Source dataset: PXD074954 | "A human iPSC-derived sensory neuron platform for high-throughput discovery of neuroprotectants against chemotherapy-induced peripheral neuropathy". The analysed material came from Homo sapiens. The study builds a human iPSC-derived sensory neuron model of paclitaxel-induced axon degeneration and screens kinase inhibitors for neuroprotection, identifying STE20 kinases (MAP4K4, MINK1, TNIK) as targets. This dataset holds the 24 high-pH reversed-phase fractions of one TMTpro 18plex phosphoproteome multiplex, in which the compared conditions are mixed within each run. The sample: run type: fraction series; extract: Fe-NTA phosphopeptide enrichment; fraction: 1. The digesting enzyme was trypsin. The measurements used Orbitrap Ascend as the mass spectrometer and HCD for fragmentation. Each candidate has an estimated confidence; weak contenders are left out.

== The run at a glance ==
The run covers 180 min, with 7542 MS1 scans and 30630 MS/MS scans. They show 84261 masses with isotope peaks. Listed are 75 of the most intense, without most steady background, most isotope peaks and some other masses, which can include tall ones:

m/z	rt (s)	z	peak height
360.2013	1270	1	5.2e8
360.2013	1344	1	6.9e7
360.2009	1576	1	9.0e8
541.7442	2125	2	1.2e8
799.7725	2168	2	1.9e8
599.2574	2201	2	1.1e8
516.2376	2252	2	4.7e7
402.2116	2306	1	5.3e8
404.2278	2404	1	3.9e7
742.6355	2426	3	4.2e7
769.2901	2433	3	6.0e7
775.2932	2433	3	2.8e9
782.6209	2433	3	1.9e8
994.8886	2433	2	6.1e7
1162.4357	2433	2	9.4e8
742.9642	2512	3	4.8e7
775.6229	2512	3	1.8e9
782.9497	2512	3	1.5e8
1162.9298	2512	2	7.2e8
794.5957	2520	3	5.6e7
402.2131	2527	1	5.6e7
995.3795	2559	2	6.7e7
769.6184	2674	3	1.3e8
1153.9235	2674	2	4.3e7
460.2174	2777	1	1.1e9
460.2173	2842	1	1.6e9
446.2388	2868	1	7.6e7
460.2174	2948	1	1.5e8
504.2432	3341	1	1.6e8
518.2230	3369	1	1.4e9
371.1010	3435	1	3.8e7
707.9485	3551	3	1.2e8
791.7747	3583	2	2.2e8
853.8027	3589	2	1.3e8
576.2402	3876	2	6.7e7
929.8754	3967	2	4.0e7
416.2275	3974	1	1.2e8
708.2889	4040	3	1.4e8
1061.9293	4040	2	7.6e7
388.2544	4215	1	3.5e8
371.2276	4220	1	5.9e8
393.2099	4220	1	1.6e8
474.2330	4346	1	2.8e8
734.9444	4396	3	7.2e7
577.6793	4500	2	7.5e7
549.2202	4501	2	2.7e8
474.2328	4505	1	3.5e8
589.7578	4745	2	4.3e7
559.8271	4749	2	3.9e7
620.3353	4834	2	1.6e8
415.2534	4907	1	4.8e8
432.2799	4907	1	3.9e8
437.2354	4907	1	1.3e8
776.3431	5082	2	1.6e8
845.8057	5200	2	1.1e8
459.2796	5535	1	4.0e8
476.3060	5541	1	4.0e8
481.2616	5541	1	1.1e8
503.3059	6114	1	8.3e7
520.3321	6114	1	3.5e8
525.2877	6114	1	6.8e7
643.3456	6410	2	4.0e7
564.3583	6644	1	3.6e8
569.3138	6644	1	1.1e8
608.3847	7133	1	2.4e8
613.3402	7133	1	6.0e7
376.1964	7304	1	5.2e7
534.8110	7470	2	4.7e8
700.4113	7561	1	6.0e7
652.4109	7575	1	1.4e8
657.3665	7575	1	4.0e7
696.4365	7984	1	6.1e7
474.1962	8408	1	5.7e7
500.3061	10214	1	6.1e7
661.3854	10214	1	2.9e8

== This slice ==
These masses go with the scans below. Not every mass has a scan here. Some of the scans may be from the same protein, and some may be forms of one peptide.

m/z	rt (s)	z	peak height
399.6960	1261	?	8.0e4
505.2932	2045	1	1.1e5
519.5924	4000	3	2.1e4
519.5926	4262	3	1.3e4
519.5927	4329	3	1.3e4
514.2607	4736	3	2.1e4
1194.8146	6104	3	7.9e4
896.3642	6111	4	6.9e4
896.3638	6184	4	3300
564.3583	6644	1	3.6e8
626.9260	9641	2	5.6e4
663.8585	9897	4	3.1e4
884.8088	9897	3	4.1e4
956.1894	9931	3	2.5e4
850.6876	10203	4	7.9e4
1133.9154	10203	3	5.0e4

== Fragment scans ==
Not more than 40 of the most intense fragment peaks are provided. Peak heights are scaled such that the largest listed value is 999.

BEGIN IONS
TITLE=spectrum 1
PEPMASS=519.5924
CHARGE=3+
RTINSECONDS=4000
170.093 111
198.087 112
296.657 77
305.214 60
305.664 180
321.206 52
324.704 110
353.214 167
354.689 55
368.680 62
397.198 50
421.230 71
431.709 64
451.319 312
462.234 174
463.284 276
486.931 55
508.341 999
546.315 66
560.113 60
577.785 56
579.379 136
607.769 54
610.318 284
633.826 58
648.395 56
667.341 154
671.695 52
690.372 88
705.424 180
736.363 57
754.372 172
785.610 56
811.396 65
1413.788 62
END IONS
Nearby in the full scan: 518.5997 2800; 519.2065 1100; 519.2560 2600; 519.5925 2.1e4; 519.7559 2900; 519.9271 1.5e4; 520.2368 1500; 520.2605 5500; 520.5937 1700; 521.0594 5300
Match: (tmtpro)-TGM(ox)GSGS(ph)AGK(tmtpro) (confident, 99%)
Identified fragments: 508.341 is y2; 451.319 is y1; 610.318 is b3; 463.284 is b2; 705.424 is y5-H3PO4; 754.372 is b5; 353.214 is y5-H3PO4++; 667.341 is b4; 579.379 is y3; 324.704 is y4-H3PO4++; 690.372 is b5-CH4SO; 811.396 is b6; 305.214 is cleaved tag; 736.363 is b5-H2O; 648.395 is y4-H3PO4; 486.931 is precursor-H3PO4+++

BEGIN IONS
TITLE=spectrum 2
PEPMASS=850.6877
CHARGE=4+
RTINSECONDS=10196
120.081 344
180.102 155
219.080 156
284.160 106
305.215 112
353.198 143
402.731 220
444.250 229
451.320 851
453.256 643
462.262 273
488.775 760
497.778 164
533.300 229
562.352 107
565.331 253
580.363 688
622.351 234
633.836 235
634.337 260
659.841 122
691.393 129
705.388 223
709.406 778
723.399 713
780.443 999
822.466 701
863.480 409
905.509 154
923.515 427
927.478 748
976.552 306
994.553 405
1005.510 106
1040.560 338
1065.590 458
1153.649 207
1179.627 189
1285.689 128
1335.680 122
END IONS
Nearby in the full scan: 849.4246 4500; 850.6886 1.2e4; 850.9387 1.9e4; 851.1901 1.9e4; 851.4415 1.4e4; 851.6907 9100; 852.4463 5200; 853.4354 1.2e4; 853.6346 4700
Match: (tmtpro)-PYGTVTAANSSFLTDGASAMLIM(ox)AEEK(tmtpro) (confident, 99%)
Identified fragments: 780.443 is y4; 451.320 is y1; 709.406 is y3; 927.478 is y5; 723.399 is b4; 822.466 is b5; 580.363 is y2; 1065.590 is b8; 923.515 is b6; 863.480 is y5-CH4SO; 994.553 is b7; 120.081 is imm F; 1040.560 is y6; 634.337 is y8-NH3++; 565.331 is b2; 633.836 is y8-H2O++; 622.351 is b3; 705.388 is b4-H2O; 1153.649 is y7; 1179.627 is b9; 219.080 is internal-M(ox)A; 905.509 is b6-H2O; 691.393 is y3-H2O; 1335.680 is b11-H2O; 305.215 is cleaved tag; 562.352 is y2-H2O

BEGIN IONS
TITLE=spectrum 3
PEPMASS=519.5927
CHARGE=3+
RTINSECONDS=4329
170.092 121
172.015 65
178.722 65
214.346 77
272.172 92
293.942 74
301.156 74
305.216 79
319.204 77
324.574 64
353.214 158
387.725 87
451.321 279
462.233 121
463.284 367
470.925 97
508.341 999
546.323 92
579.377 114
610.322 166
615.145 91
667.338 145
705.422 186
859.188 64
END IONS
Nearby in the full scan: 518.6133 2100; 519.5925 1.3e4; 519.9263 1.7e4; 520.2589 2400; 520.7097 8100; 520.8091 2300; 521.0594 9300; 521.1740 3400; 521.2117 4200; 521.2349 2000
Same precursor as scan 1, but 5 min later. Recurring here: scan 1's b2, b3, b4, y1, y2 and y3.
Match: (tmtpro)-TGM(ox)GSGS(ph)AGK(tmtpro) (leaning, 80%); (tmtpro)-TGM(ox)GS(ph)GSAGK(tmtpro) (doubtful, 15%)
Identified fragments for the leading candidate: 508.341 is y2; 463.284 is b2; 451.321 is y1; 705.422 is y5-H3PO4; 610.322 is b3; 353.214 is y5-H3PO4++; 667.338 is b4; 579.377 is y3; 546.323 is b3-CH4SO; 305.216 is cleaved tag

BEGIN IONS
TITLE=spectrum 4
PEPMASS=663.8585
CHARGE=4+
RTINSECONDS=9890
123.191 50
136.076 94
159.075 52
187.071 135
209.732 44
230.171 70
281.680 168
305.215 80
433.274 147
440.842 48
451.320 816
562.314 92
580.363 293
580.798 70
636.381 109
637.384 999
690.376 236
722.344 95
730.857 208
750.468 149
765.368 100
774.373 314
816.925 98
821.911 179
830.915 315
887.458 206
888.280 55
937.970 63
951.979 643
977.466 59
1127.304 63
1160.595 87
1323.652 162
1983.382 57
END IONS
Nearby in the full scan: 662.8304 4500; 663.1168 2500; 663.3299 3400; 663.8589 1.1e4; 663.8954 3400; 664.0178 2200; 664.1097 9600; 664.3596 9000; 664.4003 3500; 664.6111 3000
Match: (tmtpro)-QEQIDNQYHSLLELGEK(tmtpro) (confident, 99%)
Identified fragments: 637.384 is y3; 451.320 is y1; 951.979 is b13++; 830.915 is b11++; 774.373 is b10++; 580.363 is y2; 690.376 is b3; 730.857 is b9++; 887.458 is b12++; 821.911 is b11-H2O++; 281.680 is y2-H2O++; 1323.652 is b8; 750.468 is y4; 433.274 is b1; 187.071 is internal-GE; 765.368 is b10-H2O++; 722.344 is b9-NH3++; 136.076 is imm Y; 562.314 is b2; 1160.595 is b7; 305.215 is cleaved tag; 159.075 is internal-GE-CO

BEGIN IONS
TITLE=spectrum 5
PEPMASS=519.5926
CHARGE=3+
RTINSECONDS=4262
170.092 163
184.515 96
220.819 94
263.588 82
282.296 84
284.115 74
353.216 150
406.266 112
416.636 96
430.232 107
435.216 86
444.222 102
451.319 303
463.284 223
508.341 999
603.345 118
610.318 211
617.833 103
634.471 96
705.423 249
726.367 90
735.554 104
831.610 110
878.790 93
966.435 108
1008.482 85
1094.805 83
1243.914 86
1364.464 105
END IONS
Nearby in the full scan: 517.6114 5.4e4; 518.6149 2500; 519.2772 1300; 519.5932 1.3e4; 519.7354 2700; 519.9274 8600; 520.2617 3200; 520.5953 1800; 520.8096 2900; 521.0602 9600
Same precursor as scan 1, but 4 min later. Recurring here: that scan's b2, b3, y1 and y2.
Match: (tmtpro)-TGM(ox)GSGS(ph)AGK(tmtpro) (leaning, 75%); (tmtpro)-TGM(ox)GS(ph)GSAGK(tmtpro) (doubtful, 25%)
Identified fragments for the leading candidate: 508.341 is y2; 451.319 is y1; 705.423 is y5-H3PO4; 463.284 is b2; 610.318 is b3; 353.216 is y5-H3PO4++; 603.345 is b4-CH4SO; 406.266 is b1; 1008.482 is b9-H3PO4

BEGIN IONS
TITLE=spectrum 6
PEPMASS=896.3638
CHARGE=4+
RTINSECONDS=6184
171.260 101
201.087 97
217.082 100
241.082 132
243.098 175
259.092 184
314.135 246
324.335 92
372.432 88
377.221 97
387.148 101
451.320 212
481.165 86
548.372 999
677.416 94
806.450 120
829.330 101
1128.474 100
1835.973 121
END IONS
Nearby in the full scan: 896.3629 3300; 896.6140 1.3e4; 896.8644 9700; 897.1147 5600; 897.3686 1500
Match: (ac)-AEAEEQETGS(ph)LEESTDESEEEESEEEPK(tmtpro) (doubtful, 20%); (ac)-AEAEEQETGSLEES(ph)TDESEEEESEEEPK(tmtpro) (doubtful, 20%); (ac)-AEAEEQETGSLEESTDES(ph)EEEESEEEPK(tmtpro) (doubtful, 20%); (ac)-AEAEEQETGSLEESTDESEEEES(ph)EEEPK(tmtpro) (doubtful, 15%); another sequence or form (doubtful, 25%)
Identified fragments for the leading candidate: 548.372 is y2; 314.135 is b3; 451.320 is y1; 259.092 is internal-EE; 243.098 is b2; 241.082 is internal-EE-H2O; 387.148 is internal-EEQ; 829.330 is b7; 217.082 is internal-ES; 201.087 is internal-EA; 677.416 is y3

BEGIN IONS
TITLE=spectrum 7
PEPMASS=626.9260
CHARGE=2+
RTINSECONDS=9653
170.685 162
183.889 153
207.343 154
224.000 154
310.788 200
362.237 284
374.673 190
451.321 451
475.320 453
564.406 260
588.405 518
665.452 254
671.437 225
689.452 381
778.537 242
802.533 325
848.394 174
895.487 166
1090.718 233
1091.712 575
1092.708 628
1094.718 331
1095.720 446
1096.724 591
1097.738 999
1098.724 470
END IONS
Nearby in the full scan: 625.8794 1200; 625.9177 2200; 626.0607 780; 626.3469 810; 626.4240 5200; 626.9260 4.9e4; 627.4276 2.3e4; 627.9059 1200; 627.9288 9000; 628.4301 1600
Match: unidentified

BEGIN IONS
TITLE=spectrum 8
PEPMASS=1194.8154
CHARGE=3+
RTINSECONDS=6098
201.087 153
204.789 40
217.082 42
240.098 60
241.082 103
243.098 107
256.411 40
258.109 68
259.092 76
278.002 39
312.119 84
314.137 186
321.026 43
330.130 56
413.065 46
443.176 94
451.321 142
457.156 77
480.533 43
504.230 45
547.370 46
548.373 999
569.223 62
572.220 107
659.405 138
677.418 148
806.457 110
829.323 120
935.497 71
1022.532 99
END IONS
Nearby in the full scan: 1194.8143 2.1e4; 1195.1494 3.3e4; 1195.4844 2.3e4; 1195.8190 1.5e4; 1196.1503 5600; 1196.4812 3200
Match: (ac)-AEAEEQETGSLEESTDES(ph)EEEESEEEPK(tmtpro) (doubtful, 25%); (ac)-AEAEEQETGS(ph)LEESTDESEEEESEEEPK(tmtpro) (doubtful, 25%); (ac)-AEAEEQETGSLEES(ph)TDESEEEESEEEPK(tmtpro) (doubtful, 20%); (ac)-AEAEEQETGSLEEST(ph)DESEEEESEEEPK(tmtpro) (doubtful, 10%); another sequence or form (doubtful, 20%)
Identified fragments for the leading candidate: 548.373 is y2; 314.137 is b3; 201.087 is internal-EA; 677.418 is y3; 451.321 is y1; 659.405 is y3-H2O; 829.323 is b7; 806.457 is y4; 243.098 is b2; 572.220 is b5; 241.082 is internal-EE-H2O; 1022.532 is y6; 443.176 is b4; 312.119 is internal-EAE-H2O; 259.092 is internal-EE; 935.497 is y5; 258.109 is internal-EQ; 240.098 is internal-EQ-H2O; 330.130 is internal-EAE; 217.082 is internal-ES

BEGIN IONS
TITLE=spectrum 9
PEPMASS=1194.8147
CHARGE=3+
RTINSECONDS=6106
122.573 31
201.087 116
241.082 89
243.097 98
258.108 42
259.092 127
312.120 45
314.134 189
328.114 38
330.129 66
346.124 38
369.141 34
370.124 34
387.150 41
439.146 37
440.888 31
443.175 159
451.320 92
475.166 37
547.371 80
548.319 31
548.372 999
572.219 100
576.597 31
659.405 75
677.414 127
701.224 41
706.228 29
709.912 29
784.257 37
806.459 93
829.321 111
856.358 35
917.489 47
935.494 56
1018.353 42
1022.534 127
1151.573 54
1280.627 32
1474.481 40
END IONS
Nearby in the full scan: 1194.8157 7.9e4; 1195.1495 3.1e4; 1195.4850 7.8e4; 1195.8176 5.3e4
Match: (ac)-AEAEEQETGSLEESTDES(ph)EEEESEEEPK(tmtpro) (doubtful, 25%); (ac)-AEAEEQETGSLEES(ph)TDESEEEESEEEPK(tmtpro) (doubtful, 20%); (ac)-AEAEEQETGS(ph)LEESTDESEEEESEEEPK(tmtpro) (doubtful, 20%); (ac)-AEAEEQETGSLEEST(ph)DESEEEESEEEPK(tmtpro) (doubtful, 10%); another sequence or form (doubtful, 25%)
Identified fragments for the leading candidate: 548.372 is y2; 314.134 is b3; 443.175 is b4; 1022.534 is y6; 259.092 is internal-EE; 677.414 is y3; 201.087 is internal-EA; 829.321 is b7; 572.219 is b5; 243.097 is b2; 806.459 is y4; 451.320 is y1; 241.082 is internal-EE-H2O; 659.405 is y3-H2O; 330.129 is internal-EAE; 935.494 is y5; 1151.573 is y7; 917.489 is y5-H2O; 312.120 is internal-EAE-H2O; 258.108 is internal-EQ; 387.150 is internal-EEQ; 346.124 is internal-EES; 328.114 is internal-EES-H2O; 475.166 is internal-EEES; 369.141 is internal-EEQ-H2O; 1280.627 is y8

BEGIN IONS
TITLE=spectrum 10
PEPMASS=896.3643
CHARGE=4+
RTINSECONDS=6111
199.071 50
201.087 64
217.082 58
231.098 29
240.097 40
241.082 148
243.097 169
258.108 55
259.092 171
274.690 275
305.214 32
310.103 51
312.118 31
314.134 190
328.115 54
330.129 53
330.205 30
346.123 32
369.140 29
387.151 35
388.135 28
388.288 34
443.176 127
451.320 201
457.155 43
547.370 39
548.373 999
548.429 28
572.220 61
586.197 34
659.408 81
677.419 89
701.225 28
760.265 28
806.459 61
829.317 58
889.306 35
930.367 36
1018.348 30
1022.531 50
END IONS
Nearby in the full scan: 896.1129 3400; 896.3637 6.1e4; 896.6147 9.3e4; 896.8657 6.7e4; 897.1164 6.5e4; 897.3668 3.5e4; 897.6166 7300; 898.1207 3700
Match: (ac)-AEAEEQETGS(ph)LEESTDESEEEESEEEPK(tmtpro) (doubtful, 30%); (ac)-AEAEEQETGSLEESTDES(ph)EEEESEEEPK(tmtpro) (doubtful, 20%); (ac)-AEAEEQETGSLEES(ph)TDESEEEESEEEPK(tmtpro) (doubtful, 20%); (ac)-AEAEEQETGSLEEST(ph)DESEEEESEEEPK(tmtpro) (doubtful, 10%); another sequence or form (doubtful, 20%)
Identified fragments for the leading candidate: 548.373 is y2; 274.690 is y2++; 451.320 is y1; 314.134 is b3; 259.092 is internal-EE; 243.097 is b2; 241.082 is internal-EE-H2O; 443.176 is b4; 677.419 is y3; 659.408 is y3-H2O; 201.087 is internal-EA; 572.220 is b5; 806.459 is y4; 217.082 is internal-ES; 829.317 is b7; 258.108 is internal-EQ; 328.115 is internal-EES-H2O; 330.129 is internal-EAE; 199.071 is internal-ES-H2O; 1022.531 is y6; 240.097 is internal-EQ-H2O; 930.367 is b8; 387.151 is internal-EEQ; 346.123 is internal-EES; 305.214 is cleaved tag; 312.118 is internal-EAE-H2O; 330.205 is y3-H2O++; 231.098 is internal-ET; 369.140 is internal-EEQ-H2O; 388.135 is internal-EEE

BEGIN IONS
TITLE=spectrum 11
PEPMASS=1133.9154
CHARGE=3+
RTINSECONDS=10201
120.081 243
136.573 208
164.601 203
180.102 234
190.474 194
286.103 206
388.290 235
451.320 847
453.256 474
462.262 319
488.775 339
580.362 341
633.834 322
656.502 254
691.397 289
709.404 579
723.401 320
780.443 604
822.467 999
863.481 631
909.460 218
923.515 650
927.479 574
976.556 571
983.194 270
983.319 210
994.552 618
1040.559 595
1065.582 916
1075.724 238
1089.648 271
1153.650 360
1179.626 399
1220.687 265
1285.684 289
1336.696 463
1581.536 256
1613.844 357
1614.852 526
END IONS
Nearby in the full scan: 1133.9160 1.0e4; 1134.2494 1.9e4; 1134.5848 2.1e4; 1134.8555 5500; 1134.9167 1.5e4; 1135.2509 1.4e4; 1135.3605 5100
Same neutral mass as scan 2, at another charge and at about the same time. Shared peaks include that scan's b9, y1, y2, y3, y4, y5, y6 and y7.
Match: (tmtpro)-PYGTVTAANSSFLTDGASAMLIM(ox)AEEK(tmtpro) (confident, 98%)
Identified fragments: 822.467 is b5; 1065.582 is b8; 451.320 is y1; 923.515 is b6; 863.481 is y5-CH4SO; 994.552 is b7; 780.443 is y4; 1040.559 is y6; 709.404 is y3; 927.479 is y5; 1614.852 is b13 iso1; 1179.626 is b9; 1153.650 is y7; 1613.844 is b13; 580.362 is y2; 633.834 is y8-H2O++; 723.401 is b4; 691.397 is y3-H2O; 1089.648 is y7-CH4SO; 1220.687 is y8-CH4SO; 120.081 is imm F; 909.460 is y5-H2O

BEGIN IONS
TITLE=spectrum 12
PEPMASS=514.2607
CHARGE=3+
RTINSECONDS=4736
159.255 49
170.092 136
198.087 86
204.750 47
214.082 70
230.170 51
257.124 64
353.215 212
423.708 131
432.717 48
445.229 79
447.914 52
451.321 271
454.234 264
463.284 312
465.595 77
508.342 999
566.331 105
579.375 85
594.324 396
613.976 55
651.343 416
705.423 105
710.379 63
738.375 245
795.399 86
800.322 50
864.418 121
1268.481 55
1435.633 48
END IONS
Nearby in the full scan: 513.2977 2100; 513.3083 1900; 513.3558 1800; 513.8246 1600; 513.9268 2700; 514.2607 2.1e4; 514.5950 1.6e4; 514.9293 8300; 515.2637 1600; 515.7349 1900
Compared with scan 1, this peptide measures about 16.00 Da lighter. The peaks in common include scan 1's b2, y1, y2 and y3. Moved by the same mass: scan 1's b3 to 594.324, b4 to 651.343, b5 to 738.375, b6 to 795.399.
Match: (tmtpro)-TGMGSGS(ph)AGK(tmtpro) (confident, 99%)
Identified fragments: 508.342 is y2; 651.343 is b4; 594.324 is b3; 463.284 is b2; 451.321 is y1; 738.375 is b5; 353.215 is y5-H3PO4++; 864.418 is b7-H3PO4; 566.331 is a3; 705.423 is y5-H3PO4; 795.399 is b6; 579.375 is y3; 710.379 is a5

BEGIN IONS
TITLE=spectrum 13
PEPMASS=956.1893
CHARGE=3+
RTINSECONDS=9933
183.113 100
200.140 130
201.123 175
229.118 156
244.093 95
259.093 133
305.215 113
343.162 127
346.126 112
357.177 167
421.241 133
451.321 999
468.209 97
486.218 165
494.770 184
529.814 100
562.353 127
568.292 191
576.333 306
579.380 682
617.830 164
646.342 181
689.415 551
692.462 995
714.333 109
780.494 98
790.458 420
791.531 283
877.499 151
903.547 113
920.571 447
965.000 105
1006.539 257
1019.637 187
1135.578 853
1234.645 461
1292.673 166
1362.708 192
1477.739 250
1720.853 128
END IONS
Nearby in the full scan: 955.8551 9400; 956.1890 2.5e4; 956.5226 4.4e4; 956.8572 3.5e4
Match: (tmtpro)-EAALTSEEVGADLEQVEVLQK(tmtpro) (confident, 99%)
Identified fragments: 451.321 is y1; 692.462 is y3; 1135.578 is b8; 579.380 is y2; 689.415 is b4; 1234.645 is b9; 920.571 is y5; 790.458 is b5; 576.333 is b3; 791.531 is y4; 1006.539 is b7; 1477.739 is b12; 1362.708 is b11; 1019.637 is y6; 201.123 is internal-EV-CO; 357.177 is internal-EQV; 486.218 is internal-DLEQ; 229.118 is internal-EV; 877.499 is b6; 259.093 is internal-EE; 562.353 is y2-NH3; 343.162 is internal-VGAD; 305.215 is cleaved tag; 903.547 is y5-NH3; 346.126 is internal-SEE; 244.093 is internal-GAD

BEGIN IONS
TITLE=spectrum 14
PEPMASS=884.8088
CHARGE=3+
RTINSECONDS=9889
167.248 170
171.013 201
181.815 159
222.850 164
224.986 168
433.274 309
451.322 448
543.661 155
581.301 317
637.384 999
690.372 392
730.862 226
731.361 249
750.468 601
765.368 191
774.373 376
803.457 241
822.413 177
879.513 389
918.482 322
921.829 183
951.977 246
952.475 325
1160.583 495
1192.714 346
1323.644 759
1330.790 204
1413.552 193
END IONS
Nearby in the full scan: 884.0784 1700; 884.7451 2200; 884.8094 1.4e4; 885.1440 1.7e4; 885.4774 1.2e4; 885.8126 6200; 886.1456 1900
The same neutral mass as scan 4, in a different charge state and at about the same time. Recurring here: that scan's b7, b8, b9++, b10++, b13++, y1, y3 and y4.
Match: (tmtpro)-QEQIDNQYHSLLELGEK(tmtpro) (confident, 99%)
Identified fragments: 637.384 is y3; 1323.644 is b8; 750.468 is y4; 1160.583 is b7; 451.322 is y1; 690.372 is b3; 879.513 is y5; 774.373 is b10++; 1192.714 is y8; 952.475 is b13++ iso1; 918.482 is b5; 433.274 is b1; 731.361 is b9++ iso1; 951.977 is b13++; 803.457 is b4; 730.862 is b9++; 765.368 is b10-H2O++; 822.413 is b11-NH3++

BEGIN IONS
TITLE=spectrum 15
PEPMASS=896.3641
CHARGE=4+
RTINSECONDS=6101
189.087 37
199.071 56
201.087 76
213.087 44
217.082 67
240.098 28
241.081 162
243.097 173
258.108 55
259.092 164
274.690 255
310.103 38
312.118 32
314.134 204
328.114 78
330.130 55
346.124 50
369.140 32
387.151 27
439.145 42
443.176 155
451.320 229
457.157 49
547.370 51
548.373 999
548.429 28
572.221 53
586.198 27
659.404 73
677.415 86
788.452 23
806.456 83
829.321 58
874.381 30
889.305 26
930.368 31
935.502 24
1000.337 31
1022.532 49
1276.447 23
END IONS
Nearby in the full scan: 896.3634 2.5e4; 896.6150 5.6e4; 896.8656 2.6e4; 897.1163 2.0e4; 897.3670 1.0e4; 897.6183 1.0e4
Match: (ac)-AEAEEQETGS(ph)LEESTDESEEEESEEEPK(tmtpro) (doubtful, 30%); (ac)-AEAEEQETGSLEESTDES(ph)EEEESEEEPK(tmtpro) (doubtful, 25%); (ac)-AEAEEQETGSLEES(ph)TDESEEEESEEEPK(tmtpro) (doubtful, 20%); (ac)-AEAEEQETGSLEEST(ph)DESEEEESEEEPK(tmtpro) (doubtful, 10%); another sequence or form (doubtful, 15%)
Identified fragments for the leading candidate: 548.373 is y2; 274.690 is y2++; 451.320 is y1; 314.134 is b3; 243.097 is b2; 259.092 is internal-EE; 241.081 is internal-EE-H2O; 443.176 is b4; 677.415 is y3; 806.456 is y4; 328.114 is internal-EES-H2O; 201.087 is internal-EA; 659.404 is y3-H2O; 217.082 is internal-ES; 829.321 is b7; 199.071 is internal-ES-H2O; 330.130 is internal-EAE; 258.108 is internal-EQ; 572.221 is b5; 346.124 is internal-EES; 1022.532 is y6; 189.087 is internal-ST; 312.118 is internal-EAE-H2O; 369.140 is internal-EEQ-H2O; 930.368 is b8; 240.098 is internal-EQ-H2O; 387.151 is internal-EEQ; 935.502 is y5; 788.452 is y4-H2O

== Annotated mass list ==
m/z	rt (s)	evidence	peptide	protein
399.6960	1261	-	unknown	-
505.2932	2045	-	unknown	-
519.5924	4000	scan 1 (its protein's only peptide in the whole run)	(tmtpro)-TGM(ox)GSGS(ph)AGK(tmtpro)	C2CD5 (rests on one peptide)
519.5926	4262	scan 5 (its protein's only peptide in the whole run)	(tmtpro)-TGM(ox)GSGS(ph)AGK(tmtpro) (site uncertain)	C2CD5 (rests on one peptide)
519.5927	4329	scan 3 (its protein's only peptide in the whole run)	(tmtpro)-TGM(ox)GSGS(ph)AGK(tmtpro) (site uncertain)	C2CD5 (rests on one peptide)
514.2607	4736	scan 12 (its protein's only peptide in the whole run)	(tmtpro)-TGMGSGS(ph)AGK(tmtpro)	C2CD5 (rests on one peptide)
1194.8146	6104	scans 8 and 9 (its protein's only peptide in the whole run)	(ac)-AEAEEQETGSLEESTDES(ph)EEEESEEEPK(tmtpro) (site uncertain)	VPS41 (rests on one peptide)
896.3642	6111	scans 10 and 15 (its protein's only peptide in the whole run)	(ac)-AEAEEQETGS(ph)LEESTDESEEEESEEEPK(tmtpro) (site uncertain)	VPS41 (rests on one peptide)
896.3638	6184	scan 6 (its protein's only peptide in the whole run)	(ac)-AEAEEQETGS(ph)LEESTDESEEEESEEEPK(tmtpro) (only a guess)	VPS41, if the peptide is right (rests on one peptide)
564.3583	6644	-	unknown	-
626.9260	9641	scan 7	unknown	-
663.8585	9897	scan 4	(tmtpro)-QEQIDNQYHSLLELGEK(tmtpro)	a variant or close relative of SPTAN1
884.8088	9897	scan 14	(tmtpro)-QEQIDNQYHSLLELGEK(tmtpro)	a variant or close relative of SPTAN1
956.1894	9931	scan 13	(tmtpro)-EAALTSEEVGADLEQVEVLQK(tmtpro)	SPTAN1
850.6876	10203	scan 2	(tmtpro)-PYGTVTAANSSFLTDGASAMLIM(ox)AEEK(tmtpro)	HADHB
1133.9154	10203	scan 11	(tmtpro)-PYGTVTAANSSFLTDGASAMLIM(ox)AEEK(tmtpro)	HADHB

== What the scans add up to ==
- Scans 4, 13 and 14: 2 peptides of Spectrin alpha chain, non-erythrocytic 1 (SPTAN1, Q13813) or of its close relatives.